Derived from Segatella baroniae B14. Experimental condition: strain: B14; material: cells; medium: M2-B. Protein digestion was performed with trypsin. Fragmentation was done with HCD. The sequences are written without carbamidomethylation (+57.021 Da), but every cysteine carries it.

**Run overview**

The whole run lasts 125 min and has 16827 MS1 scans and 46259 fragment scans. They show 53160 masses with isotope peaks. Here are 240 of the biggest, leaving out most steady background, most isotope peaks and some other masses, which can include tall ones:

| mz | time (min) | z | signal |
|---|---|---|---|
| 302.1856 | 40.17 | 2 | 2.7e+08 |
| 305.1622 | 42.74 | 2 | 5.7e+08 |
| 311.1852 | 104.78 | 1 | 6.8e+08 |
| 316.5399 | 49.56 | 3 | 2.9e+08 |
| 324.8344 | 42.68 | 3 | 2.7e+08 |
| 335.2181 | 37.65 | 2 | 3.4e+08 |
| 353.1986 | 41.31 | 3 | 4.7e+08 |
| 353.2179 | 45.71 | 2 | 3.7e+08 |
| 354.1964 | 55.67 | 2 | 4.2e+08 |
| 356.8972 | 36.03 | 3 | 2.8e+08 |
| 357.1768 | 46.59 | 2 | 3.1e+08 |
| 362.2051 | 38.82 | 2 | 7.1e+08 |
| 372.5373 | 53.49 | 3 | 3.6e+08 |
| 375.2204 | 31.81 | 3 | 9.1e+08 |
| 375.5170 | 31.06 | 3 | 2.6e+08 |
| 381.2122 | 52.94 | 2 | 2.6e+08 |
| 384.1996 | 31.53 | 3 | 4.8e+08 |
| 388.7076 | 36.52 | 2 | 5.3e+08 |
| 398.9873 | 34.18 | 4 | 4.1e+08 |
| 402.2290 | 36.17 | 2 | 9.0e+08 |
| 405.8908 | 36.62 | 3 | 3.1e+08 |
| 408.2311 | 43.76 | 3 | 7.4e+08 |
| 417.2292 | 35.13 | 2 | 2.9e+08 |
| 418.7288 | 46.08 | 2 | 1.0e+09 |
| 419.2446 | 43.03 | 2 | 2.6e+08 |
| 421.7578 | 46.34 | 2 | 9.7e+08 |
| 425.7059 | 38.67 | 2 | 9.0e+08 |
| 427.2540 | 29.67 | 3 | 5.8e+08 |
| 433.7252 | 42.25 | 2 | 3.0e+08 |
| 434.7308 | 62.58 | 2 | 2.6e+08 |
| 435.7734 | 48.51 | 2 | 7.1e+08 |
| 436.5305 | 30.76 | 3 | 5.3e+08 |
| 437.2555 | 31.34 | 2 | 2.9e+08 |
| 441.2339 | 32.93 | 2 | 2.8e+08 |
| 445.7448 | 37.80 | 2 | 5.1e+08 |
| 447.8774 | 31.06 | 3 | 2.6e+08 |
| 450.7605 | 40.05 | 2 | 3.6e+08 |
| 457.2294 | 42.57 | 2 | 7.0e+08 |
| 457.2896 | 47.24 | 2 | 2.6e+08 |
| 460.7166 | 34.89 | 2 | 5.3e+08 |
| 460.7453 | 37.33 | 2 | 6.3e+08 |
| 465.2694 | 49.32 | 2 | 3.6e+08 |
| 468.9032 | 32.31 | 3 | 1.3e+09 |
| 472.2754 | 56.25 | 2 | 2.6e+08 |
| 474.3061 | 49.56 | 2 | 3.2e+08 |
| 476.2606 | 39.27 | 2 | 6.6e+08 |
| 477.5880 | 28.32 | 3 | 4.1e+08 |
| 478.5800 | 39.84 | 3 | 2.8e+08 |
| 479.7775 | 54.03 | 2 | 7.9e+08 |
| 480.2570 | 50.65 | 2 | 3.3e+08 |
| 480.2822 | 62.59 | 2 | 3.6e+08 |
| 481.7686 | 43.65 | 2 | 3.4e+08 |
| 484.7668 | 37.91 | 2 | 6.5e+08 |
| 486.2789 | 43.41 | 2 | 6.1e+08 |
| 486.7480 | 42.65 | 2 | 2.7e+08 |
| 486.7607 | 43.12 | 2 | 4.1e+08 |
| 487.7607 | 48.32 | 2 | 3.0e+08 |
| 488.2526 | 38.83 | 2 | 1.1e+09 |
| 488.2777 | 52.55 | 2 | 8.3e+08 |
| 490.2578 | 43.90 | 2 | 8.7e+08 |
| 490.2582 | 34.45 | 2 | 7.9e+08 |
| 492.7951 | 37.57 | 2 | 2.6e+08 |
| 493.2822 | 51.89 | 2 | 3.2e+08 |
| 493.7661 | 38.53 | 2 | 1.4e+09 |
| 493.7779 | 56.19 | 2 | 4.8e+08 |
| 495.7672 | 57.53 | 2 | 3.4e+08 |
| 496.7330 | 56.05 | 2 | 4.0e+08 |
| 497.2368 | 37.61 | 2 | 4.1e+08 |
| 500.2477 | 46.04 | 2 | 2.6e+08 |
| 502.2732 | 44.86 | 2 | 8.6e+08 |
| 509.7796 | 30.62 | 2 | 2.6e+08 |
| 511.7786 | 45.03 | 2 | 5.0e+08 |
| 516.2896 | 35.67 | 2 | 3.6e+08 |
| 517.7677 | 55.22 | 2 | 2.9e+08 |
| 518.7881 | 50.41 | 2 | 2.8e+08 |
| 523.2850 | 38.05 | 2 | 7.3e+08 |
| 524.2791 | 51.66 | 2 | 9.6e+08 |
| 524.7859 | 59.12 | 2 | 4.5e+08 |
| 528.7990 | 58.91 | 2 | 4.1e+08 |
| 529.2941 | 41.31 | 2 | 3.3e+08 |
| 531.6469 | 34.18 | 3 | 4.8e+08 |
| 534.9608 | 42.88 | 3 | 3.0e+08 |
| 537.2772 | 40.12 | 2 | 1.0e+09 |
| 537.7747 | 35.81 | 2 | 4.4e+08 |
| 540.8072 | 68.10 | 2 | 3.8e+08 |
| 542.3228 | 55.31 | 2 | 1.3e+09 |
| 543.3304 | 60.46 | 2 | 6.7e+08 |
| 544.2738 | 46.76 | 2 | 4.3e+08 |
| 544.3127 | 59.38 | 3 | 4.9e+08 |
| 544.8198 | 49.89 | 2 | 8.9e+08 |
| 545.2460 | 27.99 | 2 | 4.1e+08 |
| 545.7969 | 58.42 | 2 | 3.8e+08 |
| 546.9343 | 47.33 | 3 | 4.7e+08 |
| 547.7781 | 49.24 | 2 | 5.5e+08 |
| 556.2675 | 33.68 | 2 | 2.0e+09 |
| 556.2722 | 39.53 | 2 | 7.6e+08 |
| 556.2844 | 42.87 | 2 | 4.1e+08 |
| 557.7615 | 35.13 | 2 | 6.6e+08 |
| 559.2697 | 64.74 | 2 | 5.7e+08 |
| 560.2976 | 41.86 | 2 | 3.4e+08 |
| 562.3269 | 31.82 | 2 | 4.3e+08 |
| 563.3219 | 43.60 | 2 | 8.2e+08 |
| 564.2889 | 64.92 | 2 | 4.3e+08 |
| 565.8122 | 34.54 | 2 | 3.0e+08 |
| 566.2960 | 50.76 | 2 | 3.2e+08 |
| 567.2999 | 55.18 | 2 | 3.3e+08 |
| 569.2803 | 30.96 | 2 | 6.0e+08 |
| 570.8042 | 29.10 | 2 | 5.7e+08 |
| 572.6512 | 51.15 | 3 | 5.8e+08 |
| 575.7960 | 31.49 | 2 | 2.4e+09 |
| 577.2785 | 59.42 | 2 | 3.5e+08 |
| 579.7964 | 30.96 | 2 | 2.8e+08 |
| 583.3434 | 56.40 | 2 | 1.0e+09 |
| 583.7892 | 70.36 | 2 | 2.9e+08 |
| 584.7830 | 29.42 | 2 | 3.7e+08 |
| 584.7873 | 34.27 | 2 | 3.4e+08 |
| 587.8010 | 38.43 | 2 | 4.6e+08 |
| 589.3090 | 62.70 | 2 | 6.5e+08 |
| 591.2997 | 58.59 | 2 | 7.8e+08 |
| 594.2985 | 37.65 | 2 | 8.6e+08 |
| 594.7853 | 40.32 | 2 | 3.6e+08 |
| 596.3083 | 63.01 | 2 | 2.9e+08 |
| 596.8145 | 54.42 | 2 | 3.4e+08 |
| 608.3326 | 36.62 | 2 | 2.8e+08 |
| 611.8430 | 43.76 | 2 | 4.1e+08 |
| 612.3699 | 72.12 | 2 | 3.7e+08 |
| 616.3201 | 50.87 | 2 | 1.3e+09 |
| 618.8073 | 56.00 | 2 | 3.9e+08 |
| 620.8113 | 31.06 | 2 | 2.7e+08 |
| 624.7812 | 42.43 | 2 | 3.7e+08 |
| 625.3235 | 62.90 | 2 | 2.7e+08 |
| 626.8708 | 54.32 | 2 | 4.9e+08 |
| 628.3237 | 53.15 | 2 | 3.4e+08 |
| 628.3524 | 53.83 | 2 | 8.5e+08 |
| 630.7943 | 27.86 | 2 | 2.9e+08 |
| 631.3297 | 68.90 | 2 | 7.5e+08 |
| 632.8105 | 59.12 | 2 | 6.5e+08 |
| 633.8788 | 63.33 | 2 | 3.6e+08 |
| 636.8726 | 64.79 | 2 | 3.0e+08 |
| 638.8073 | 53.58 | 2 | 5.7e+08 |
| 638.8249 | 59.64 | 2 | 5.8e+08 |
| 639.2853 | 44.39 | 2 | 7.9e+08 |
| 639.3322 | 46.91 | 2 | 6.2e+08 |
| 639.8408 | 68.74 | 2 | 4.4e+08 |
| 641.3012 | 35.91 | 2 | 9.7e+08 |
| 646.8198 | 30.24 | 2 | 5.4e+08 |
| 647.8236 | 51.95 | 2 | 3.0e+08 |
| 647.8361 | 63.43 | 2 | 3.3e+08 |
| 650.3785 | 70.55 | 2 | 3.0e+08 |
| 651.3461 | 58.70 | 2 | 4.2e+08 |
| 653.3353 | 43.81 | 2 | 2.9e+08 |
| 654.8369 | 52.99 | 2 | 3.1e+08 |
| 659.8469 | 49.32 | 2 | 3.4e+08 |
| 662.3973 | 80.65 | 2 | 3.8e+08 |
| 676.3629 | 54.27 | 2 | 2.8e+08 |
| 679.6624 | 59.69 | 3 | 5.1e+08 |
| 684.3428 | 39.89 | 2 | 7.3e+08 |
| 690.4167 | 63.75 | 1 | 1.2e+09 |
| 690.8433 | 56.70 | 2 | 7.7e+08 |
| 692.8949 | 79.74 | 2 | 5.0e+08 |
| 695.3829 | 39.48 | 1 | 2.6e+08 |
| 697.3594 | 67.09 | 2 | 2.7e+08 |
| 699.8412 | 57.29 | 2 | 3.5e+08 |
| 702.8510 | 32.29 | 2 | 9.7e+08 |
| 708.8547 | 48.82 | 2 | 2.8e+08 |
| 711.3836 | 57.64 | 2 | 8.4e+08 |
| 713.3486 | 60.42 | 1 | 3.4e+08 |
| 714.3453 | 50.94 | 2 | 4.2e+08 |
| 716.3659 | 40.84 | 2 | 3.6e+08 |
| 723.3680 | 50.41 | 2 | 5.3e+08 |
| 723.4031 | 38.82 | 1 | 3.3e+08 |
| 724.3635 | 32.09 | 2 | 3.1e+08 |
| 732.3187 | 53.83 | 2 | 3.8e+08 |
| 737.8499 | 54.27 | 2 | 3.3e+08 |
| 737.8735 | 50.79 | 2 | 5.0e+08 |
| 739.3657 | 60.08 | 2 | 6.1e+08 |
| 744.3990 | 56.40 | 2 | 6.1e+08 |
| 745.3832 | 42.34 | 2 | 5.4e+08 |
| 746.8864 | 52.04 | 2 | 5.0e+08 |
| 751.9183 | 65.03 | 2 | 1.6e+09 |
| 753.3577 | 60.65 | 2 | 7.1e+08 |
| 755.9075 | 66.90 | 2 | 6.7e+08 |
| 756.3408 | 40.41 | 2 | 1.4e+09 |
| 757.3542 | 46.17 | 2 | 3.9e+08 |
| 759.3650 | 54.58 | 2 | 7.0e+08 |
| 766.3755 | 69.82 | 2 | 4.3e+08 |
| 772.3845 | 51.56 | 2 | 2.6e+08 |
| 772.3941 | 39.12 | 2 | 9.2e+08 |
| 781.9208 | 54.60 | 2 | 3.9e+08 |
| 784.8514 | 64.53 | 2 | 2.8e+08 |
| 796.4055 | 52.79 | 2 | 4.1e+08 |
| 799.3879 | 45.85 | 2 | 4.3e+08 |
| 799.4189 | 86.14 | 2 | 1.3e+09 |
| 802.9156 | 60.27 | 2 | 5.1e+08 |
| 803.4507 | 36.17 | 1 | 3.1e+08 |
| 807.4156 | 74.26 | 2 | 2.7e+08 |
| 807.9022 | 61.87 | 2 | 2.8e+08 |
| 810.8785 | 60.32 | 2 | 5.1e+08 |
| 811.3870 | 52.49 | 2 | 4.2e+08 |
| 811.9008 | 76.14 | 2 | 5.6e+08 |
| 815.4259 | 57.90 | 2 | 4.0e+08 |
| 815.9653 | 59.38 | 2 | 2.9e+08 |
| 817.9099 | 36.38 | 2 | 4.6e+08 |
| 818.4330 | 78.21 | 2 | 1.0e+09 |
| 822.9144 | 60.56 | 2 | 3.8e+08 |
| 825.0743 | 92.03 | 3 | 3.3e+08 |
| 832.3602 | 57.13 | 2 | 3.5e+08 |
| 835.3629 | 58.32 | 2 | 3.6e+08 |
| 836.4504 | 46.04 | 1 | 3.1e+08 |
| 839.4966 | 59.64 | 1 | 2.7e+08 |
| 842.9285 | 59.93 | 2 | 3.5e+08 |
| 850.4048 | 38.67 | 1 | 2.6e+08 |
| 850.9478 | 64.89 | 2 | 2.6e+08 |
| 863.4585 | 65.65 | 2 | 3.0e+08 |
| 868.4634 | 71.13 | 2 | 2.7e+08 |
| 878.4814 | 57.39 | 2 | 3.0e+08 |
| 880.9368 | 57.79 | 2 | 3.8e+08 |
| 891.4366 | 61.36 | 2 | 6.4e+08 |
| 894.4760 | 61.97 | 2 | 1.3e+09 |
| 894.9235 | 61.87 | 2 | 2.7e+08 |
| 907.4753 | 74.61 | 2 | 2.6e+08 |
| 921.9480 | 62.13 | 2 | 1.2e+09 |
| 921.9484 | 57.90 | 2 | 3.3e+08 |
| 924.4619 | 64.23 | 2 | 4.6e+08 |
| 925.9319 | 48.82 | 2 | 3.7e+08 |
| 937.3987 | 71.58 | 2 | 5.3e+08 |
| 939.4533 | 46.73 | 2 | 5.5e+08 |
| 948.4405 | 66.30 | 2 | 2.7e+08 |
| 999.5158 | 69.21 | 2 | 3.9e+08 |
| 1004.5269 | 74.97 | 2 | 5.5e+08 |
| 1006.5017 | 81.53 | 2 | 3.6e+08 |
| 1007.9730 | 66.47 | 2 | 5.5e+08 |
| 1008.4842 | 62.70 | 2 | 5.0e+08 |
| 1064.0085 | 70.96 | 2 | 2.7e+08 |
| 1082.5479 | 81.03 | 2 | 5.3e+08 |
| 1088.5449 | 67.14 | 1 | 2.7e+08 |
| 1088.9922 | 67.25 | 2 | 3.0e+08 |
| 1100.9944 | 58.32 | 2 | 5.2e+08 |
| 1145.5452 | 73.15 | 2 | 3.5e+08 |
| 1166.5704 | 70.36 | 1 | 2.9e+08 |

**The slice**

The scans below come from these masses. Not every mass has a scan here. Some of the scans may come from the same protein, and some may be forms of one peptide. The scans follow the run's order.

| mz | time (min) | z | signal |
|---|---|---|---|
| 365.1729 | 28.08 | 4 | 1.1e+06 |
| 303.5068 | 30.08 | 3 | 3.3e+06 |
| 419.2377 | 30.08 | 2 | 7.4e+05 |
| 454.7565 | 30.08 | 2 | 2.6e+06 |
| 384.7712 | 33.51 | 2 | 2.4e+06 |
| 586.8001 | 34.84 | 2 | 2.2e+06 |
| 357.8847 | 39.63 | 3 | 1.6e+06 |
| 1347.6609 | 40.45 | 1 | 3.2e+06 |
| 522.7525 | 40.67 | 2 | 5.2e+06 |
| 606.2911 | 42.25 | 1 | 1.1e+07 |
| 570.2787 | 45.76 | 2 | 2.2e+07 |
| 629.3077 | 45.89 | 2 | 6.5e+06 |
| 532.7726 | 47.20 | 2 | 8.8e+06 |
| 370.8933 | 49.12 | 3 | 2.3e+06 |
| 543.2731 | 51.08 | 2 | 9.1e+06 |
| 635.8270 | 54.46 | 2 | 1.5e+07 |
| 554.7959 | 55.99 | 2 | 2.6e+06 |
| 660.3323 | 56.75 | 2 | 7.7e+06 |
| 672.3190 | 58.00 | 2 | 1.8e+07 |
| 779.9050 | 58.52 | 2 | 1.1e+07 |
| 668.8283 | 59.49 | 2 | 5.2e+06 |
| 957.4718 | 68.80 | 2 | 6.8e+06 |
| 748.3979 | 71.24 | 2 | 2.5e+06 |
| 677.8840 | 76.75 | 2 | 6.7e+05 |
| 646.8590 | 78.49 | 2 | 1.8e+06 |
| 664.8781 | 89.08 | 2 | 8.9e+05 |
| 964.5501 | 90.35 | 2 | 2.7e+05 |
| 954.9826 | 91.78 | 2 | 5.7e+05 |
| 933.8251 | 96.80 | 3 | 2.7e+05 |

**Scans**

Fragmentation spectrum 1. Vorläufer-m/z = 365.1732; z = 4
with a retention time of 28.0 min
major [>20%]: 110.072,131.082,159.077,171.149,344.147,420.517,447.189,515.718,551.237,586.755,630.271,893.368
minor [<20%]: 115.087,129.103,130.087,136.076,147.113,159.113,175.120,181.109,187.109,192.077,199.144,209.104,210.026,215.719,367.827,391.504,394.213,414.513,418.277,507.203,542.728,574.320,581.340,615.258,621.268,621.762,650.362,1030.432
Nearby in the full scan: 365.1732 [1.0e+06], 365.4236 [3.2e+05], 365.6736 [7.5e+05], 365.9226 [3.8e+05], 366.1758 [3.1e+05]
Peak annotations: no ion series assigned
First choice: none found

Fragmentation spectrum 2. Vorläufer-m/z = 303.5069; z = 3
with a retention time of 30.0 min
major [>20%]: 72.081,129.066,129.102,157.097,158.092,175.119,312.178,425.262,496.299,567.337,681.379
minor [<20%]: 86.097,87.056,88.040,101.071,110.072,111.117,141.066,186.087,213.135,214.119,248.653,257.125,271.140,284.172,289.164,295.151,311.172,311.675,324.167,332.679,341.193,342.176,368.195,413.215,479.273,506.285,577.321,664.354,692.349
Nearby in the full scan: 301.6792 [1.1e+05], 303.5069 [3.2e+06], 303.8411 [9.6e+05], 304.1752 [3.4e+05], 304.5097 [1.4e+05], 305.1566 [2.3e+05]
Peak annotations:
- y1+ +R, 175.12
- y2+ +H, 312.18
- y3+ +L, 425.26
- y3++, 213.14
- y4+ +A, 496.30
- y4++, 248.65
- y5+ +A, 567.34
- y5++, 284.17
- y6+ +N, 681.38
- y6++, 341.19
- b2+ +AG, 129.07
- b4+ +VN, 342.18
- b5+ +A, 413.22
- y1-NH3+, 158.09
- y2-NH3+, 295.15
- y4-NH3+, 479.27
- y6-NH3+, 664.35
- y6-NH3++, 332.68
- b4-H2O+, 324.17
- a2+, 101.07
- internal GV-CO, 129.10
- internal GV, 157.10
- internal NA, 186.09
- internal VN, 214.12
- internal NAA, 257.13
- internal GVN, 271.14
- immonium V, 72.08
- immonium L/I, 86.10
- immonium N, 87.06
- immonium H, 110.07
First choice: AGVNAALHR
Reliability: 99%

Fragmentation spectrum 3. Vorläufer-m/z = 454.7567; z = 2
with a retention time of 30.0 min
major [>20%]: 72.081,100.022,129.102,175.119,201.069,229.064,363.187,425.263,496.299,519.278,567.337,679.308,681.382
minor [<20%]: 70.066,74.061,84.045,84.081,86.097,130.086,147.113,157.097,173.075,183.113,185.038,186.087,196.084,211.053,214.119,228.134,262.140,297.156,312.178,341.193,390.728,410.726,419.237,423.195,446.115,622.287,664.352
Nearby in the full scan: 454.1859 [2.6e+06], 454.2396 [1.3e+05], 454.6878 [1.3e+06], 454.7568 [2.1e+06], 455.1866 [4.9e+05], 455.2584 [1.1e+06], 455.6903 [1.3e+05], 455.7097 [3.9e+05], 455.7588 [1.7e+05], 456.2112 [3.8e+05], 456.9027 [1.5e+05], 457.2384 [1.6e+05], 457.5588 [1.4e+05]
Same neutral mass as scan 2, in a different charge state and at about the same time. Recurring here: scan 2's y1+, y2+, y3+, y4+, y5+, y6+ and y6++.
Peak annotations:
- y1+ +R, 175.12
- y2+ +H, 312.18
- y3+ +L, 425.26
- y4+ +A, 496.30
- y5+ +A, 567.34
- y6+ +N, 681.38
- y6++, 341.19
- y7++ +V, 390.73
- y8++ +G, 419.24
- b3+ +AGV, 228.13
- y6-NH3+, 664.35
- y8-NH3++, 410.73
- internal GV-CO, 129.10
- internal GV, 157.10
- internal NA, 186.09
- internal VN, 214.12
- immonium V, 72.08
- immonium L/I, 86.10
First choice: AGVNAALHR
Reliability: 99%

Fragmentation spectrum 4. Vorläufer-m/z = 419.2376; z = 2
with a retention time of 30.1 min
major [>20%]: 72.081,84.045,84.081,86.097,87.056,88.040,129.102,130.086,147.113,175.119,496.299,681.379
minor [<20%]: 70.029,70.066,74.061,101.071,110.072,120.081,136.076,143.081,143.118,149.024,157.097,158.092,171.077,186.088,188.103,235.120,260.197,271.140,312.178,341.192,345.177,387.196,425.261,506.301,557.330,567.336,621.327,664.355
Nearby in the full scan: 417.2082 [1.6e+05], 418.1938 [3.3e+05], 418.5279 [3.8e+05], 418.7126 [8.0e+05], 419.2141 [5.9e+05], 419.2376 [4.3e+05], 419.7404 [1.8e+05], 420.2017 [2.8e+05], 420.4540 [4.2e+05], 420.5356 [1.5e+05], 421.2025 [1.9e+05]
Compared with scan 3, this peptide measures about 71.04 Da lighter. The two peak together, so the shorter may have broken off the longer in the ion source. Recurring here: scan 3's y1+, y2+, y3+, y4+, y5+, y6+ and y6++. Moved by the same mass: scan 3's b3+ to 157.10 (b2+ here).
Peak annotations:
- y1+ +R, 175.12
- y2+ +H, 312.18
- y3+ +L, 425.26
- y4+ +A, 496.30
- y5+ +A, 567.34
- y6+ +N, 681.38
- y6++, 341.19
- b2+ +GV, 157.10
- b3+ +N, 271.14
- y1-NH3+, 158.09
- y6-NH3+, 664.36
- a2+, 129.10
- internal AA, 143.08
- internal NA, 186.09
- immonium V, 72.08
- immonium L/I, 86.10
- immonium N, 87.06
- immonium H, 110.07
First choice: GVNAALHR
Reliability: 99%

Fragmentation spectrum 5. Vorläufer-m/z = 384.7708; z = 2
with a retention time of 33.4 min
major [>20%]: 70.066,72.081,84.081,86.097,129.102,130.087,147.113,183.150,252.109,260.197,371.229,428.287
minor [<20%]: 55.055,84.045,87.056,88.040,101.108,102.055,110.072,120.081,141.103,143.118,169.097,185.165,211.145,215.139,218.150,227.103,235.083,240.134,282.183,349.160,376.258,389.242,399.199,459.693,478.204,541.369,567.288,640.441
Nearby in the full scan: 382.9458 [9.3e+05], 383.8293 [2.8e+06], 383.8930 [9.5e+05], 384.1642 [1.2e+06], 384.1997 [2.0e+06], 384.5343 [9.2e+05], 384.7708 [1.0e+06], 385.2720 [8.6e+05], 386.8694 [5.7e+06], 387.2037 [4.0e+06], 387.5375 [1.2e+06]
Peak annotations:
- y1+ +K, 147.11
- y2+ +A, 218.15
- y4+ +PI, 428.29
- y5+ +L, 541.37
- y6+ +V, 640.44
- y1-H2O+, 129.10
- y1-NH3+, 130.09
- b2-NH3+, 211.15
- a1+, 101.11
- p-NH3++, 376.26
- internal PIA, 282.18
- immonium P, 70.07
- immonium V, 72.08
- immonium K-NH3, 84.08
- immonium L/I, 86.10
First choice: KVLPIAK
Reliability: 99%

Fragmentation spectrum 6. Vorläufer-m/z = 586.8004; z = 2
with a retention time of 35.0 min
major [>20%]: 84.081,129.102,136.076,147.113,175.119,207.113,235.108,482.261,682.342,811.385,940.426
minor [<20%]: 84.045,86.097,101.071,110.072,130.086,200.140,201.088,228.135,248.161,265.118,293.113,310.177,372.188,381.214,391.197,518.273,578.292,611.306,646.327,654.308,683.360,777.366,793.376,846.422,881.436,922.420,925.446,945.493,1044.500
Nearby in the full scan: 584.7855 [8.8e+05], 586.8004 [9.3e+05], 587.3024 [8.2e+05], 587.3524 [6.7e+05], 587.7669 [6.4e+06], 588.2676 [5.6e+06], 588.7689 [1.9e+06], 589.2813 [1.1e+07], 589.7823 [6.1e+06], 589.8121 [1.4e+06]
Peak annotations:
- y1+ +K, 147.11
- y2+ +T, 248.16
- y5+ +YQD, 654.31
- y7+ +NL, 881.44
- y8+ +Y, 1044.50
- b7+, 925.45
- y1-H2O+, 129.10
- y1-NH3+, 130.09
- p-NH3++, 578.29
- internal YNL, 391.20
- immonium Q-NH3, 84.05
- immonium K-NH3, 84.08
- immonium L/I, 86.10
- immonium Q, 101.07
- immonium Y, 136.08
First choice: KYNLYQDTK
Reliability: 99%
Probable second peptide in the scan: AYEEAETAYK/2 at m/z 587.77, with b2+ 235.11, y2+ 310.18, y3+ 381.21, y4+ 482.26, y5+ 611.31, y6+ 682.34, y7+ 811.39, y8+ 940.43

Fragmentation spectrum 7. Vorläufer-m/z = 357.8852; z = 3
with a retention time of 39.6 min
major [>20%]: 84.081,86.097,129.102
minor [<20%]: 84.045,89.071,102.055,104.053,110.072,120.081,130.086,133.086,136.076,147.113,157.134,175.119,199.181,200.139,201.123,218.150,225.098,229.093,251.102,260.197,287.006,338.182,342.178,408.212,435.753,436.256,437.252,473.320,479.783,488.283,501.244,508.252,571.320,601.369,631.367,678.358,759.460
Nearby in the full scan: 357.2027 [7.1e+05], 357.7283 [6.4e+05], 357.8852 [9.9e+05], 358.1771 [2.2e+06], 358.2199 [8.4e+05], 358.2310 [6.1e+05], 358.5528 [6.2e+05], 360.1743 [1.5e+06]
Peak annotations:
- y1+ +K, 147.11
- y2+ +L, 260.20
- y5+ +LEE, 631.37
- y6+ +K, 759.46
- y8++ +AQ, 479.78
- y1-H2O+, 129.10
- y1-NH3+, 130.09
- y7-NH3++, 435.75
- a2+, 157.13
- immonium E-H2O, 84.05
- immonium K-NH3, 84.08
- immonium L/I, 86.10
- immonium E, 102.06
First choice: LAQKLEELK
Reliability: 90%

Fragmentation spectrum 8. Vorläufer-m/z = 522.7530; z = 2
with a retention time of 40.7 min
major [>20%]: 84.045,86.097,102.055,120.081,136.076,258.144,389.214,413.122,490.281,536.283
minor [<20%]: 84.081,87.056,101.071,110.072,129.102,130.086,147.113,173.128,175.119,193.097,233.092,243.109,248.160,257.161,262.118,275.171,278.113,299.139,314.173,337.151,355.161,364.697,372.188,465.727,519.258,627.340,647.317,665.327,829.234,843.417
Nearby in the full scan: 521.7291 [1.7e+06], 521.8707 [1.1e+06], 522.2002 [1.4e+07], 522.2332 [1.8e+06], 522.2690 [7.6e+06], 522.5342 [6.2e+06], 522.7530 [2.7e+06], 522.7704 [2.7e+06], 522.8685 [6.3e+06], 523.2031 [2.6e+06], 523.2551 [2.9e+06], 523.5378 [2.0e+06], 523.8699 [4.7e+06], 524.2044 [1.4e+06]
Peak annotations:
- y1+ +K, 147.11
- y2+ +T, 248.16
- b2+ +YN, 278.11
- y1-H2O+, 129.10
- y1-NH3+, 130.09
- internal NLYQ, 519.26
- immonium Q-NH3, 84.05
- immonium K-NH3, 84.08
- immonium L/I, 86.10
- immonium N, 87.06
- immonium Q, 101.07
- immonium Y, 136.08
First choice: YNLYQDTK
Reliability: 90%

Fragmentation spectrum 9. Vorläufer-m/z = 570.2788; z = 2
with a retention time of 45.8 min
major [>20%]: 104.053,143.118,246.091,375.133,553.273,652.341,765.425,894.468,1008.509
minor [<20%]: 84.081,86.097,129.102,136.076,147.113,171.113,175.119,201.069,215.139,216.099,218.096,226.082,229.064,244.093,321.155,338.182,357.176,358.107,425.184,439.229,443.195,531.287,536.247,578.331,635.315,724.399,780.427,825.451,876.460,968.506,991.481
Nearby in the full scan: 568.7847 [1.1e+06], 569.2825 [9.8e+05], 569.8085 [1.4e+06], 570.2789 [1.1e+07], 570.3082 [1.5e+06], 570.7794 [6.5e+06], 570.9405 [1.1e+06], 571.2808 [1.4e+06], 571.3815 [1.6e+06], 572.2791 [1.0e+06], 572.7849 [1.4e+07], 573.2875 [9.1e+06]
Peak annotations:
- y1+ +R, 175.12
- y2+ +Y, 338.18
- y3+ +T, 439.23
- y4+ +N, 553.27
- y5+ +V, 652.34
- y6+ +I, 765.43
- y7+ +E, 894.47
- y8+ +N, 1008.51
- b2+ +MN, 246.09
- b3+ +E, 375.13
- y2-NH3+, 321.16
- y4-NH3+, 536.25
- y5-NH3+, 635.32
- y7-H2O+, 876.46
- y8-NH3+, 991.48
- b2-NH3+, 229.06
- b3-NH3+, 358.11
- a2+, 218.10
- internal NT, 216.10
- internal NE-H2O, 226.08
- internal NE, 244.09
- internal NEI, 357.18
- immonium L/I, 86.10
- immonium M, 104.05
- immonium Y, 136.08
First choice: MNEIVNTYR
Reliability: 99%

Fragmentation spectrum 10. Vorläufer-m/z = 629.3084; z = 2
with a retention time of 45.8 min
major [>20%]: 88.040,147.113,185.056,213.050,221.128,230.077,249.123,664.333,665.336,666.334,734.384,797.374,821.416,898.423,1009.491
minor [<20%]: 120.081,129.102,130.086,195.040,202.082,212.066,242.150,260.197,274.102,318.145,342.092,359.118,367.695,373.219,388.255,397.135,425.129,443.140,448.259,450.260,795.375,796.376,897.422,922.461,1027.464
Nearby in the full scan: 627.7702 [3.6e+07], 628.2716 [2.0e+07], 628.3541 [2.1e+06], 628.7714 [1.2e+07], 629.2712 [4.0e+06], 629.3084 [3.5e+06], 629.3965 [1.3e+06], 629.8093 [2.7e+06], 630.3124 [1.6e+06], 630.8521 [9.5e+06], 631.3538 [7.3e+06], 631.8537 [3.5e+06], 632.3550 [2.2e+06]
Peak annotations:
- y3+ +PTR, 373.22
- y6+ +PYT, 734.38
- y6++, 367.70
- y7+ +S, 821.42
- y8+ +T, 922.46
- y9+ +S, 1009.49
- b2+ +TF, 249.12
- b3-H2O+, 318.15
- a2+, 221.13
- immonium F, 120.08
First choice: TFSTSPYTPTR
Reliability: 99%
Probable second peptide in the scan: DNETMSEGMIK/2 at m/z 627.77, with y1+ 147.11, b2+ 230.08, y2+ 260.20, b3+ 359.12, y4+ 448.26, y6+ 664.33, y7+ 795.38

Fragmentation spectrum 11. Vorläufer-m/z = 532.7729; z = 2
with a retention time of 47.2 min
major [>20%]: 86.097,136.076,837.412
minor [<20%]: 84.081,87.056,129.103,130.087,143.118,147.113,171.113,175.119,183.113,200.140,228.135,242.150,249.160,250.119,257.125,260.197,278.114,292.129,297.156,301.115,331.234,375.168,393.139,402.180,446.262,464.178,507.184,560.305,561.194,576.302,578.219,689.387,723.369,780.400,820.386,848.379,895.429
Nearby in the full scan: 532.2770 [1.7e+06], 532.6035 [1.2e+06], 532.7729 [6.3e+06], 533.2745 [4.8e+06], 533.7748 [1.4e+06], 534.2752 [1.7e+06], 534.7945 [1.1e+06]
Peak annotations:
- y1+ +K, 147.11
- y2+ +L, 260.20
- y3+ +A, 331.23
- y4+ +D, 446.26
- y5+ +N, 560.31
- y6+ +Y, 723.37
- y7+ +N, 837.41
- b3+ +GGI, 228.14
- y1-H2O+, 129.10
- y1-NH3+, 130.09
- y7-NH3+, 820.39
- a2+, 87.06
- a3+, 200.14
- internal GI-CO, 143.12
- internal GI, 171.11
- internal NY-CO, 250.12
- internal NY, 278.11
- internal NDA, 301.12
- internal YND, 393.14
- internal YNDA, 464.18
- internal NYND, 507.18
- immonium K-NH3, 84.08
- immonium L/I, 86.10
- immonium Y, 136.08
First choice: GGINYNDALK
Reliability: 99%

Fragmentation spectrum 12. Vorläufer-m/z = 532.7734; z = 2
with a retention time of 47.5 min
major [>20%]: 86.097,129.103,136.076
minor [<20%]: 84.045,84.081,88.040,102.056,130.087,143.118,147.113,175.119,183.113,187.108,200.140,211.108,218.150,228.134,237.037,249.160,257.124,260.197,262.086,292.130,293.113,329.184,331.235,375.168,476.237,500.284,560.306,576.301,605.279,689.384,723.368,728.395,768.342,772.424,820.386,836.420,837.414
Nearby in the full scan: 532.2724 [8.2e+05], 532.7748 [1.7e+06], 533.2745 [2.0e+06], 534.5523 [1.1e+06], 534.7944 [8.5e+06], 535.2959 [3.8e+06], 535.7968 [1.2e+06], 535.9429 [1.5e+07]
Same precursor as scan 11 and at about the same time. The peaks in common include scan 11's b3+, y1+, y2+, y3+, y5+, y6+ and y7+.
Peak annotations:
- y1+ +K, 147.11
- y2+ +L, 260.20
- y3+ +A, 331.24
- y5+ +ND, 560.31
- y6+ +Y, 723.37
- y7+ +N, 837.41
- b3+ +GGI, 228.13
- y1-H2O+, 129.10
- y1-NH3+, 130.09
- y7-NH3+, 820.39
- a3+, 200.14
- immonium K-NH3, 84.08
- immonium L/I, 86.10
- immonium D, 88.04
- immonium Y, 136.08
First choice: GGINYNDALK
Reliability: 99%

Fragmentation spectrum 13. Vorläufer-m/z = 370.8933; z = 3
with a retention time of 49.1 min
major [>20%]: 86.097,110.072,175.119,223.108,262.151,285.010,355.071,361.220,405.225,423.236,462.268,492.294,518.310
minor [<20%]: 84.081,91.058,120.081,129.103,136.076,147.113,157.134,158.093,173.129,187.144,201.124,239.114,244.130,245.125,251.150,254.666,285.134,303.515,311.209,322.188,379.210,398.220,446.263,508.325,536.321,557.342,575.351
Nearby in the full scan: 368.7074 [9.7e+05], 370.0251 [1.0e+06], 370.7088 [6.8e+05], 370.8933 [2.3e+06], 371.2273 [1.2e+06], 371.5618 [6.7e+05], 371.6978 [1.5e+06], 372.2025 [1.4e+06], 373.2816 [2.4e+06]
Peak annotations:
- y1+ +R, 175.12
- y2+ +S, 262.15
- y3+ +V, 361.22
- y4+ +T, 462.27
- y5+ +L, 575.35
- b3+ +ALH, 322.19
- b4+ +T, 423.24
- b5+ +I, 536.32
- y1-NH3+, 158.09
- y2-NH3+, 245.13
- y5-H2O+, 557.34
- b4-H2O+, 405.23
- b5-H2O+, 518.31
- a2+, 157.13
- a5+, 508.33
- internal TV-CO, 173.13
- internal TV, 201.12
- internal HT, 239.11
- internal LH, 251.15
- immonium L/I, 86.10
- immonium H, 110.07
First choice: ALHTILTVSR
Reliability: 99%

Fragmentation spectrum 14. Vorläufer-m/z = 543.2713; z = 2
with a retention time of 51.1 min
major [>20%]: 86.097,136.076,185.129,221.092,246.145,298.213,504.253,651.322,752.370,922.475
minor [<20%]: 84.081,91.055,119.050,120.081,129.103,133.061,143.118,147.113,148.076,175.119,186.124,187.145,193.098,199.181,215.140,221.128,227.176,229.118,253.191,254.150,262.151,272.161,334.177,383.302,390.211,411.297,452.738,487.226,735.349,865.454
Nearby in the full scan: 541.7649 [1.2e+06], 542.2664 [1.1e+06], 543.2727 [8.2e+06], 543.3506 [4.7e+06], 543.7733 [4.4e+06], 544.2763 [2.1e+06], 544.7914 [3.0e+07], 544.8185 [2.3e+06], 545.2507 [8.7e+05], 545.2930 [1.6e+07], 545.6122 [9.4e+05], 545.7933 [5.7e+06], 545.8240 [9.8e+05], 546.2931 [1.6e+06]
Peak annotations:
- y1+ +R, 175.12
- y2+ +S, 262.15
- y3+ +Q, 390.21
- y4+ +N, 504.25
- y5+ +F, 651.32
- y6+ +T, 752.37
- y7+ +L, 865.45
- y8+ +G, 922.48
- b2+ +YG, 221.09
- b3+ +L, 334.18
- y4-NH3+, 487.23
- y6-NH3+, 735.35
- y8-H2O++, 452.74
- a2+, 193.10
- internal LT-CO, 187.15
- internal LT, 215.14
- internal GLT-H2O, 254.15
- internal GLT, 272.16
- immonium L/I, 86.10
- immonium F, 120.08
- immonium Y, 136.08
First choice: YGLTFNQSR
Reliability: 99%

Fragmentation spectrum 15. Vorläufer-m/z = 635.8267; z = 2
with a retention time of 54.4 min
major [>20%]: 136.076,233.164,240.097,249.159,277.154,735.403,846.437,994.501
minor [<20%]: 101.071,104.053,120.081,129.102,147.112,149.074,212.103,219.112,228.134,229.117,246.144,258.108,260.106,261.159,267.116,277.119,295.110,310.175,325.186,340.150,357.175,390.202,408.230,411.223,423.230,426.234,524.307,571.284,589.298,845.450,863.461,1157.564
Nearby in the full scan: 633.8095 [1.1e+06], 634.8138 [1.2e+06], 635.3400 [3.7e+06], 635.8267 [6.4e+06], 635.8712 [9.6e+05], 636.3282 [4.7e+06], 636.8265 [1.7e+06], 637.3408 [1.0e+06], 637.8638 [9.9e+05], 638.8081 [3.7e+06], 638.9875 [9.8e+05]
Peak annotations:
- y1+ +K, 147.11
- y2+ +Y, 310.18
- y3+ +T, 411.22
- y4+ +I, 524.31
- y6+ +PN, 735.40
- y7+ +Q, 863.46
- y8+ +M, 994.50
- y9+ +Y, 1157.56
- b2+ +IY, 277.15
- y1-H2O+, 129.10
- y7-H2O+, 845.45
- y7-NH3+, 846.44
- y7-H2O++, 423.23
- a2+, 249.16
- internal PN, 212.10
- internal NI, 228.13
- internal MQ, 260.11
- internal YM-CO, 267.12
- internal YM, 295.11
- internal PNI, 325.19
- internal PNIT, 426.23
- internal PNITY, 589.30
- immonium Q, 101.07
- immonium M, 104.05
- immonium Y, 136.08
First choice: IYMQPNITYK
Reliability: 99%

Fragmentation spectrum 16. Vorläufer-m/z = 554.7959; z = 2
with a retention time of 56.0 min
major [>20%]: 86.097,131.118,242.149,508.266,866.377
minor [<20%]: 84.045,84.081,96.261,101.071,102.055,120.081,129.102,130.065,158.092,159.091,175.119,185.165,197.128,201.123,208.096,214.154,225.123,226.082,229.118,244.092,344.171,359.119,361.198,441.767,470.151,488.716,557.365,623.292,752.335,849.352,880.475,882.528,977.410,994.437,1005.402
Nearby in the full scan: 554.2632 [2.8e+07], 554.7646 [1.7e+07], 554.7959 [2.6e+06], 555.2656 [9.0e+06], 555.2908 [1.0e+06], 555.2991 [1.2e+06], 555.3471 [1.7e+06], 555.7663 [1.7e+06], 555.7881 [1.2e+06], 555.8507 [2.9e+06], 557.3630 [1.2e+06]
Peak annotations:
- y8+, 880.48
- b2+ +VE, 229.12
- y1-H2O+, 129.10
- a2+, 201.12
- immonium E-H2O, 84.05
- immonium K-NH3, 84.08
- immonium L/I, 86.10
- immonium E, 102.06
- immonium F, 120.08
First choice: VEFATVSIDK
Reliability: 60%
Other possibilities: other, probability 40%
Probable second peptide in the scan: LQNEDFWR/2 at m/z 554.26, with y1+ 175.12, b2+ 242.15, y2+ 361.20, y3+ 508.27, y4+ 623.29, y5+ 752.34, y6+ 866.38, y7+ 994.44

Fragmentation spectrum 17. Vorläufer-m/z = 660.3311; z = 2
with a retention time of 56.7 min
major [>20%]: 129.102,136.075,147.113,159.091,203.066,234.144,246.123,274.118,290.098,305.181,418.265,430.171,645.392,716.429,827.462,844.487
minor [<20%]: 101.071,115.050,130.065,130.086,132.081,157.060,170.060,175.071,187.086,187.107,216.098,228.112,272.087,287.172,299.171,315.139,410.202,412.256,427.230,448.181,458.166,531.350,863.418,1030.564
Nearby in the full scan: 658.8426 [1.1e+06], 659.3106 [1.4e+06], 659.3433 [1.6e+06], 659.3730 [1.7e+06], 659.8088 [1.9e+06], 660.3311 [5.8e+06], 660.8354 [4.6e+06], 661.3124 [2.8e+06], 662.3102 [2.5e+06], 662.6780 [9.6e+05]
Peak annotations:
- y1+ +K, 147.11
- y2+ +S, 234.14
- y3+ +A, 305.18
- y4+ +I, 418.27
- y5+ +L, 531.35
- y6+ +N, 645.39
- y7+ +A, 716.43
- y8+ +Q, 844.49
- y9+ +W, 1030.56
- b2+ +SD, 203.07
- b3+ +S, 290.10
- y1-H2O+, 129.10
- y1-NH3+, 130.09
- y3-H2O+, 287.17
- y8-NH3+, 827.46
- b3-H2O+, 272.09
- b4-H2O+, 458.17
- a2+, 175.07
- internal SW-CO, 246.12
- internal SW, 274.12
- internal ANL, 299.17
- internal ANLI, 412.26
- internal QANL, 427.23
- immonium Q, 101.07
- immonium W, 159.09
First choice: SDSWQANLIASK
Reliability: 99%

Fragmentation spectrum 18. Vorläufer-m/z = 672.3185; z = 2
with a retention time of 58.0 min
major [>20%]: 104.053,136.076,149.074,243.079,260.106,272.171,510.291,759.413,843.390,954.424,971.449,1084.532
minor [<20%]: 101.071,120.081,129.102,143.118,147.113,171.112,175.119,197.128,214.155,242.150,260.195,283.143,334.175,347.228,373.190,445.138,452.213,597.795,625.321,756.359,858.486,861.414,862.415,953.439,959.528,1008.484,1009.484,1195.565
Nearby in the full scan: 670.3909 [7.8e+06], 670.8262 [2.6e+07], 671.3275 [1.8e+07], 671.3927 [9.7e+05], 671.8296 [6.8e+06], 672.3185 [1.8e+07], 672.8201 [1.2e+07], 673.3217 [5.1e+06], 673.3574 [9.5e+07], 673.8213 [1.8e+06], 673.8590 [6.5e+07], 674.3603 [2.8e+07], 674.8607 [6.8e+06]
Peak annotations:
- y1+ +K, 147.11
- y2+ +L, 260.20
- y3+ +S, 347.23
- y4+ +Y, 510.29
- y5+ +D, 625.32
- y6+ +M, 756.36
- y7+ +S, 843.39
- y8+ +Q, 971.45
- y9+ +I, 1084.53
- b2+ +MQ, 260.11
- b3+ +I, 373.19
- y1-H2O+, 129.10
- y8-H2O+, 953.44
- y8-NH3+, 954.42
- y10-NH3+, 1195.57
- y10-H2O++, 597.80
- b2-NH3+, 243.08
- internal QI-CO, 214.16
- internal QI, 242.15
- immonium Q, 101.07
- immonium M, 104.05
- immonium Y, 136.08
First choice: MQIQSMDYSLK
Reliability: 99%

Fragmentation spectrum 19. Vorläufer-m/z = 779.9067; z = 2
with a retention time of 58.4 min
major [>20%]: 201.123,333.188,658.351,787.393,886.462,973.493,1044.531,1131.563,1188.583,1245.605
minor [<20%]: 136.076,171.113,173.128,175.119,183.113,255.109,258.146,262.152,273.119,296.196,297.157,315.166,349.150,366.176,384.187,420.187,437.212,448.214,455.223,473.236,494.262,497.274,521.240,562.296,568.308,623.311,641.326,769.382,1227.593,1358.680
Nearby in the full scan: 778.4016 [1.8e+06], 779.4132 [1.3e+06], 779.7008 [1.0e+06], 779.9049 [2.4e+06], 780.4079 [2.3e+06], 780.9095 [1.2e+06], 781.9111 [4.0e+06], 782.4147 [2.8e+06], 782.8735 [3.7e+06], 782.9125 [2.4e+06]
Peak annotations:
- y1+ +R, 175.12
- y2+ +S, 262.15
- y3+ +A, 333.19
- y4+ +D, 448.21
- y6+ +PL, 658.35
- y7+ +E, 787.39
- y8+ +V, 886.46
- y9+ +S, 973.49
- y10+ +A, 1044.53
- y11+ +S, 1131.56
- y12+ +G, 1188.58
- y13+ +G, 1245.61
- y13++, 623.31
- y14+ +L, 1358.68
- b2+ +LS, 201.12
- y6-NH3+, 641.33
- y7-H2O+, 769.38
- y13-H2O+, 1227.59
- b2-H2O+, 183.11
- b3-H2O+, 296.20
- b6-H2O+, 497.27
- b7-H2O+, 568.31
- a2+, 173.13
- internal LG, 171.11
- internal SLG, 258.15
- internal GGSA, 273.12
- internal SLGG, 315.17
First choice: LSLGGSASVEPLDASR
Reliability: 99%

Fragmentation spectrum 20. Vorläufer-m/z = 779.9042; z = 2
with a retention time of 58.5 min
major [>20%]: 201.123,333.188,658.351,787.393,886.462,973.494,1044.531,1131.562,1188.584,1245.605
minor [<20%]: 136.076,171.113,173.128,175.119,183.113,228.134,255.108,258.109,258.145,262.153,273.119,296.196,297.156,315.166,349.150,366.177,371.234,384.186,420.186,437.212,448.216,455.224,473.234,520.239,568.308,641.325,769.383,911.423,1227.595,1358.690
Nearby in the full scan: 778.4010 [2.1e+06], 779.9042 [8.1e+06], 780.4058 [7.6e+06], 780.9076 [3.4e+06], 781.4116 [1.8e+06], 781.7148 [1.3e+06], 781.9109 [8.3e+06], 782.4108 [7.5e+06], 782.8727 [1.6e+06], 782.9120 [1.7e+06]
The same precursor as scan 19 and at about the same time. The peaks in common include scan 19's y7+, y8+, y9+, y10+, y11+, y12+, y13+ and y14+.
Peak annotations:
- y1+ +R, 175.12
- y2+ +S, 262.15
- y3+ +A, 333.19
- y4+ +D, 448.22
- y6+ +PL, 658.35
- y7+ +E, 787.39
- y8+ +V, 886.46
- y9+ +S, 973.49
- y10+ +A, 1044.53
- y11+ +S, 1131.56
- y12+ +G, 1188.58
- y13+ +G, 1245.61
- y14+ +L, 1358.69
- b2+ +LS, 201.12
- y6-NH3+, 641.33
- y7-H2O+, 769.38
- y13-H2O+, 1227.60
- b2-H2O+, 183.11
- b3-H2O+, 296.20
- b7-H2O+, 568.31
- a2+, 173.13
- internal LG, 171.11
- internal LGG, 228.13
- internal SLG, 258.15
- internal GGSA, 273.12
- internal SLGG, 315.17
First choice: LSLGGSASVEPLDASR
Reliability: 99%

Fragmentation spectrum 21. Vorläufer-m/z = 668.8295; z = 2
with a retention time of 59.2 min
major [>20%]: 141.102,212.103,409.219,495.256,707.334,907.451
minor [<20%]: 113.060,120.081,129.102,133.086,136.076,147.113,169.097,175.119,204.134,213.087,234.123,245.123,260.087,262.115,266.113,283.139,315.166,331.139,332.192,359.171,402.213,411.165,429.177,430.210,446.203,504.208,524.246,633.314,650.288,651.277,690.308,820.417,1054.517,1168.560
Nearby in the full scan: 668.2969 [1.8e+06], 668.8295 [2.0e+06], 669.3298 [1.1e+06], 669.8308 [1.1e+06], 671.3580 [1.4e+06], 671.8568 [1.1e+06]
Peak annotations:
- y1+ +K, 147.11
- y2+ +G, 204.13
- y3+ +Q, 332.19
- y4+ +Y, 495.26
- y6+ +PD, 707.33
- y7+ +L, 820.42
- y8+ +S, 907.45
- y9+ +F, 1054.52
- y10+ +N, 1168.56
- y11++ +P, 633.31
- b2+ +AP, 169.10
- b3+ +N, 283.14
- b4+ +F, 430.21
- y1-H2O+, 129.10
- y3-NH3+, 315.17
- y6-NH3+, 690.31
- b3-NH3+, 266.11
- a2+, 141.10
- a4+, 402.21
- internal PN, 212.10
- internal PD, 213.09
- internal PNF, 359.17
- internal PNFS, 446.20
- internal PDYQ, 504.21
- immonium F, 120.08
- immonium Y, 136.08
First choice: APNFSLPDYQGK
Reliability: 99%

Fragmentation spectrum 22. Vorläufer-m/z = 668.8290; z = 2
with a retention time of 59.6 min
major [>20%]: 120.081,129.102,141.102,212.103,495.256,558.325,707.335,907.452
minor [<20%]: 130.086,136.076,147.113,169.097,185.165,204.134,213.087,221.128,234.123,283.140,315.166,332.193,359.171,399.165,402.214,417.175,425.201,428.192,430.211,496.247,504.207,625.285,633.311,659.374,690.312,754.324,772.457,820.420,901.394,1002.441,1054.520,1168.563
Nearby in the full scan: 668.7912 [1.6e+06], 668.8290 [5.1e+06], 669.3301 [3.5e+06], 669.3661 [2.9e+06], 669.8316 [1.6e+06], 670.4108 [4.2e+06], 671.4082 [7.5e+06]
The same precursor as scan 21 and at about the same time. Shared peaks include that scan's y3+, y4+, y6+, y7+, y8+, y9+, y10+ and y11++.
Peak annotations:
- y1+ +K, 147.11
- y2+ +G, 204.13
- y3+ +Q, 332.19
- y4+ +Y, 495.26
- y6+ +PD, 707.34
- y7+ +L, 820.42
- y8+ +S, 907.45
- y9+ +F, 1054.52
- y10+ +N, 1168.56
- y11++ +P, 633.31
- b2+ +AP, 169.10
- b3+ +N, 283.14
- b4+ +F, 430.21
- y1-H2O+, 129.10
- y1-NH3+, 130.09
- y3-NH3+, 315.17
- y6-NH3+, 690.31
- a2+, 141.10
- a4+, 402.21
- internal PN, 212.10
- internal PD, 213.09
- internal PNF, 359.17
- internal PDYQ, 504.21
- immonium F, 120.08
- immonium Y, 136.08
First choice: APNFSLPDYQGK
Reliability: 99%

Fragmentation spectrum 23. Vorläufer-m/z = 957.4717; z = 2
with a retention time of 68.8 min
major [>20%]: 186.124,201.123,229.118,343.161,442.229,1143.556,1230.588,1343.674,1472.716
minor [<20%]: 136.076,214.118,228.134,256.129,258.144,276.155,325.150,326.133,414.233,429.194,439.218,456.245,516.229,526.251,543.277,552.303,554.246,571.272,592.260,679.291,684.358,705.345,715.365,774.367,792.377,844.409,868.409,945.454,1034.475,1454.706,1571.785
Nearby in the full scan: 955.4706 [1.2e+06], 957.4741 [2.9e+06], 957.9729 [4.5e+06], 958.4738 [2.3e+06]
Peak annotations:
- y2+ +EK, 276.16
- y3+ +Y, 439.22
- y4+ +L, 552.30
- y5+ +Y, 715.37
- y6+ +E, 844.41
- y7+ +T, 945.45
- y9+ +PT, 1143.56
- y10+ +S, 1230.59
- y11+ +L, 1343.67
- y12+ +E, 1472.72
- y13+ +V, 1571.79
- b2+ +DI, 229.12
- b3+ +N, 343.16
- b4+ +V, 442.23
- b5+ +E, 571.27
- b6+ +L, 684.36
- y2-H2O+, 258.14
- y12-H2O+, 1454.71
- b3-H2O+, 325.15
- b3-NH3+, 326.13
- b5-NH3+, 554.25
- a2+, 201.12
- a4+, 414.23
- a5+, 543.28
- internal NV-CO, 186.12
- internal NV, 214.12
- internal IN, 228.13
- internal INVE, 456.25
- internal PTTEY, 592.26
- internal PTTEYL, 705.35
- immonium Y, 136.08
First choice: DINVELSPTTEYLYEK
Reliability: 99%

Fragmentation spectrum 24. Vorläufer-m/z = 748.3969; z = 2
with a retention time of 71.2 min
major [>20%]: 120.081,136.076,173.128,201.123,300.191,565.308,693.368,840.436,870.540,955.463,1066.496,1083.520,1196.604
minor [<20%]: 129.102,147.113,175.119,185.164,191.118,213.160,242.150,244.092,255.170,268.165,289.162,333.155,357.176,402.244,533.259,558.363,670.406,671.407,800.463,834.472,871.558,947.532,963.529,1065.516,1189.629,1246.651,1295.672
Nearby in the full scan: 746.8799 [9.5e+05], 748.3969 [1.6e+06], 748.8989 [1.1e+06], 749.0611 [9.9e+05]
Peak annotations:
- y1+ +R, 175.12
- y2+ +N, 289.16
- y3+ +I, 402.24
- y4+ +Y, 565.31
- y5+ +Q, 693.37
- y6+ +F, 840.44
- y7+ +D, 955.46
- y8+ +Q, 1083.52
- y9+ +L, 1196.60
- y10+ +V, 1295.67
- b2+ +SL, 201.12
- b3+ +V, 300.19
- y8-H2O+, 1065.52
- y8-NH3+, 1066.50
- y8-H2O++, 533.26
- b10-H2O+, 1189.63
- a2+, 173.13
- internal LV-CO, 185.16
- internal LV, 213.16
- internal LQ, 242.15
- internal QD, 244.09
- internal LQD, 357.18
- immonium F, 120.08
- immonium Y, 136.08
First choice: SLVLQDFQYINR
Reliability: 99%

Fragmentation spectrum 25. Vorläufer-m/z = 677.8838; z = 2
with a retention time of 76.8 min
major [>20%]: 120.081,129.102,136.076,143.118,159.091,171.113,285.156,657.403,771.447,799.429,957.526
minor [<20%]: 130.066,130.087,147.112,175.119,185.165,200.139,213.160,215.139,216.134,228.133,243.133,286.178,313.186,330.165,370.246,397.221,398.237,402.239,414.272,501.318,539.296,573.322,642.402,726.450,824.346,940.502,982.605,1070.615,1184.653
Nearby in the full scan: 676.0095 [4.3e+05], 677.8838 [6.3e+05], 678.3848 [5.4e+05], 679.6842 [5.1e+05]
Peak annotations:
- y1+ +R, 175.12
- y4+ +VNL, 501.32
- y6+ +GV, 657.40
- y7+ +N, 771.45
- y8+ +W, 957.53
- y9+ +L, 1070.62
- y10+ +N, 1184.65
- b2+ +GI, 171.11
- b3+ +N, 285.16
- b4+ +L, 398.24
- y8-NH3+, 940.50
- a2+, 143.12
- a4+, 370.25
- internal IN-CO, 200.14
- internal IN, 228.13
- internal VVN, 313.19
- immonium W, 159.09
First choice: GINLWNGVVNLR
Reliability: 99%

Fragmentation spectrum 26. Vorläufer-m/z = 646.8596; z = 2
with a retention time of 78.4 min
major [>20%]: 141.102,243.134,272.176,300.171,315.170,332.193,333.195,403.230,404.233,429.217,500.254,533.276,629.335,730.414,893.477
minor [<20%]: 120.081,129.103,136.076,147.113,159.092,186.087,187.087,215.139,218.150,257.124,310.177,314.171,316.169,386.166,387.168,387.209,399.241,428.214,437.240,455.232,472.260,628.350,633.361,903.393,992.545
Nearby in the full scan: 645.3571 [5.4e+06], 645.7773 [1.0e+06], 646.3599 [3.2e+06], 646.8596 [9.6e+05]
Peak annotations:
- y1+ +K, 147.11
- y5+, 633.36
- y6+ +P, 730.41
- y7+ +Y, 893.48
- y8+ +V, 992.55
- b2+ +IW, 300.17
- b3+ +V, 399.24
- y1-H2O+, 129.10
- a2+, 272.18
- internal PPIE, 437.24
- immonium F, 120.08
- immonium Y, 136.08
- immonium W, 159.09
First choice: IWVYPPIEFK via the M+1 peak
Reliability: 99%

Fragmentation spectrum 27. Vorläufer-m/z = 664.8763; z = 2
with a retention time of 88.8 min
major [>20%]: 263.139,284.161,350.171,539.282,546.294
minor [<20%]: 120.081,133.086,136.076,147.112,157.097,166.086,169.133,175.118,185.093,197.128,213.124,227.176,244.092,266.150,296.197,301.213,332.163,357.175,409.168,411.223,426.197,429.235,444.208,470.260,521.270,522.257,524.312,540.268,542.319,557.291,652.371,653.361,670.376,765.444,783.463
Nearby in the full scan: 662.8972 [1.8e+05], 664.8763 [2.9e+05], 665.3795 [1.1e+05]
Peak annotations:
- y1+ +F, 166.09
- y2+ +P, 263.14
- y3+ +S, 350.17
- y5+ +PV, 546.29
- b2+ +QD, 244.09
- b3+ +L, 357.18
- b4+ +S, 444.21
- b5+ +I, 557.29
- b6+ +I, 670.38
- b7+ +I, 783.46
- y3-H2O+, 332.16
- b4-H2O+, 426.20
- b5-H2O+, 539.28
- b5-NH3+, 540.27
- b6-H2O+, 652.37
- b7-H2O+, 765.44
- internal SP-CO, 157.10
- internal PV-CO, 169.13
- internal SP, 185.09
- internal PV, 197.13
- internal II, 227.18
- internal PVS-H2O, 266.15
- internal PVS, 284.16
- internal DLSI, 429.24
- immonium F, 120.08
First choice: QDLSIIIPVSPF
Reliability: 99%

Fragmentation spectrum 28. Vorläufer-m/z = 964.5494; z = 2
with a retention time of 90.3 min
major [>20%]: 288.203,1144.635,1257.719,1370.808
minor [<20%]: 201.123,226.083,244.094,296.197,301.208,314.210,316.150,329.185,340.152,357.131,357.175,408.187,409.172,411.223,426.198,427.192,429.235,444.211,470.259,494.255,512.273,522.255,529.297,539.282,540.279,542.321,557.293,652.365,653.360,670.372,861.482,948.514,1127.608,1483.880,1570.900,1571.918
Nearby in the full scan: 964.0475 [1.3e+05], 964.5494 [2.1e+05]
Peak annotations:
- y2+ +LR, 288.20
- y7+, 861.48
- y8+ +S, 948.51
- y10+ +PV, 1144.64
- y11+ +I, 1257.72
- y12+ +I, 1370.81
- y13+ +I, 1483.88
- y14+ +S, 1570.90
- b2+ +QD, 244.09
- b3+ +L, 357.18
- b4+ +S, 444.21
- b5+ +I, 557.29
- b6+ +I, 670.37
- y10-NH3+, 1127.61
- b2-H2O+, 226.08
- b3-NH3+, 340.15
- b4-H2O+, 426.20
- b5-H2O+, 539.28
- b6-H2O+, 652.37
- b6-NH3+, 653.36
- a3+, 329.19
- a5+, 529.30
- internal LS, 201.12
- internal LSI-H2O, 296.20
- internal LSI, 314.21
- internal DLS, 316.15
- internal DLSI, 429.24
First choice: QDLSIIIPVSPFTIDLR via the M+1 peak
Reliability: 99%

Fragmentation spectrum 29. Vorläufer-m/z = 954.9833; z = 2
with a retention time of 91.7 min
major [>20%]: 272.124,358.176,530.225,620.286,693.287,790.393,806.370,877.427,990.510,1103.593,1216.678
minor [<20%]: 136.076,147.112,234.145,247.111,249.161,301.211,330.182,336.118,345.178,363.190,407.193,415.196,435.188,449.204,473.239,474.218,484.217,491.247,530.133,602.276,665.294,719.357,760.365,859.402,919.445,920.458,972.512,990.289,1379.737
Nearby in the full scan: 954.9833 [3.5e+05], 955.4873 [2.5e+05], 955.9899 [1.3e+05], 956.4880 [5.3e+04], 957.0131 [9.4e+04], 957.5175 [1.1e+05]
Peak annotations:
- y1+ +K, 147.11
- y2+ +S, 234.15
- y3+ +E, 363.19
- y4+ +Q, 491.25
- y5+ +E, 620.29
- y6+ +V, 719.36
- y7+ +A, 790.39
- y8+ +S, 877.43
- y9+ +L, 990.51
- y10+ +I, 1103.59
- y11+ +I, 1216.68
- y12+ +Y, 1379.74
- b3+ +[-17.0265]-QFV, 358.18
- b4+ +G, 415.20
- b5+ +D, 530.23
- b6+ +Y, 693.29
- b7+ +I, 806.37
- y3-H2O+, 345.18
- y4-H2O+, 473.24
- y4-NH3+, 474.22
- y5-H2O+, 602.28
- a3+, 330.18
- a6+, 665.29
- internal VGD, 272.12
- internal GDY, 336.12
- internal VGDY, 435.19
- internal GDYI, 449.20
- immonium Y, 136.08
First choice: [-17.0265]-QFVGDYIILSAVEQESK
Reliability: 99%

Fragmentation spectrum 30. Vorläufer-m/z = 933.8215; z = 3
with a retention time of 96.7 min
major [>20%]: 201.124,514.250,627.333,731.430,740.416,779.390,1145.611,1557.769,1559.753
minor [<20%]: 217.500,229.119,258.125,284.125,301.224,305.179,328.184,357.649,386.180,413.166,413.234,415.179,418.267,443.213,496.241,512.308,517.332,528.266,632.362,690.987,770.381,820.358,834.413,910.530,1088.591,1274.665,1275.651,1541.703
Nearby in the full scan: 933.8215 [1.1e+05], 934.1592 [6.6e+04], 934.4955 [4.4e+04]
Peak annotations: no ion series assigned
First choice: unassigned

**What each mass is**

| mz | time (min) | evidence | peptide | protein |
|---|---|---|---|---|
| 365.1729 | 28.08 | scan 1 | not assigned | - |
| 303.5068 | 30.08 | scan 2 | AGVNAALHR | TonB-dependent receptor domain protein (D8E0I0) |
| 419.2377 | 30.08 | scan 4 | GVNAALHR | TonB-dependent receptor domain protein (D8E0I0) |
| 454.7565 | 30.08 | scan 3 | AGVNAALHR | TonB-dependent receptor domain protein (D8E0I0) |
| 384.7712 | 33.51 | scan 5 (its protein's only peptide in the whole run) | KVLPIAK | DUF4294 domain-containing protein (D8DZT9) (rests on one peptide) |
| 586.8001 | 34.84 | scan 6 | KYNLYQDTK | Putative cytochrome c biogenesis (Thioredoxin) (D8DSV1) |
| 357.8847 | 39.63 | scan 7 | LAQKLEELK | Putative cytochrome c biogenesis (Thioredoxin) (D8DSV1) |
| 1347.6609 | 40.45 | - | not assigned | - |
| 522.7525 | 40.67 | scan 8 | YNLYQDTK | Putative cytochrome c biogenesis (Thioredoxin) (D8DSV1) |
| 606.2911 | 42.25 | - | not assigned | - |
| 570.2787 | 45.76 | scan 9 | MNEIVNTYR | Putative cytochrome c biogenesis (Thioredoxin) (D8DSV1) |
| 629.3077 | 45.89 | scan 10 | TFSTSPYTPTR | TonB-dependent receptor domain protein (D8E0I0) |
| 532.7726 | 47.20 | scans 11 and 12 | GGINYNDALK | TonB-dependent receptor domain protein (D8E0I0) |
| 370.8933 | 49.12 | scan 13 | ALHTILTVSR | TonB-dependent receptor domain protein (D8E0I0) |
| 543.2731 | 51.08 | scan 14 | YGLTFNQSR | TonB-dependent receptor domain protein (D8E0I0) |
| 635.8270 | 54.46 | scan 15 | IYMQPNITYK | TonB-dependent receptor domain protein (D8E0I0) |
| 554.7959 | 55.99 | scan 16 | VEFATVSIDK (uncertain) | Putative cytochrome c biogenesis (Thioredoxin) (D8DSV1), if the peptide is right |
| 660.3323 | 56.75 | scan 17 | SDSWQANLIASK | TonB-dependent receptor domain protein (D8E0I0) |
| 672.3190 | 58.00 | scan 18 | MQIQSMDYSLK | TonB-dependent receptor domain protein (D8E0I0) |
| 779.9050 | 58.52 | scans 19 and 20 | LSLGGSASVEPLDASR | TonB-dependent receptor domain protein (D8E0I0) |
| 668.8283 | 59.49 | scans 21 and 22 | APNFSLPDYQGK | Putative cytochrome c biogenesis (Thioredoxin) (D8DSV1) |
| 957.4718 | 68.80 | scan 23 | DINVELSPTTEYLYEK | TonB-dependent receptor domain protein (D8E0I0) |
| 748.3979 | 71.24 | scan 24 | SLVLQDFQYINR | TonB-dependent receptor domain protein (D8E0I0) |
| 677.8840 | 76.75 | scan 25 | GINLWNGVVNLR | TonB-dependent receptor domain protein (D8E0I0) |
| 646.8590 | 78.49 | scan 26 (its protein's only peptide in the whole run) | IWVYPPIEFK via the M+1 peak | DUF4294 domain-containing protein (D8DZT9) (rests on one peptide) |
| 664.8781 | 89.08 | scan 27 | QDLSIIIPVSPF | TonB-dependent receptor domain protein (D8E0I0) |
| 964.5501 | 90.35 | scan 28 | QDLSIIIPVSPFTIDLR via the M+1 peak | TonB-dependent receptor domain protein (D8E0I0) |
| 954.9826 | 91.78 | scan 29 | [-17.0265]-QFVGDYIILSAVEQESK | TonB-dependent receptor domain protein (D8E0I0) |
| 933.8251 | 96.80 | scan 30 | not assigned | - |

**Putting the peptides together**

- Scans 2, 3, 4, 10, 11, 12, 13, 14, 15, 17, 18, 19, 20, 23, 24, 25, 27, 28 and 29: 16 peptides of TonB-dependent receptor domain protein (PBR_0805, D8E0I0, Segatella baroniae). These scans cover residues 486-494, 520-529, 532-547, 575-590, 594-605, 620-691, 733-752 and 758-774 of its 849 residues.
- Scans 5 and 26: 2 peptides of DUF4294 domain-containing protein (PBR_0554, D8DZT9, Segatella baroniae). These scans cover residues 77-86 and 103-109 of its 225 residues.
- Scans 6, 7, 8, 9, 21 and 22: 5 peptides of Putative cytochrome c biogenesis (Thioredoxin) (PBR_1032, D8DSV1, Segatella baroniae). These scans cover residues 54-74, 96-104 and 178-186 of its 191 residues. Scan 16 may belong here too.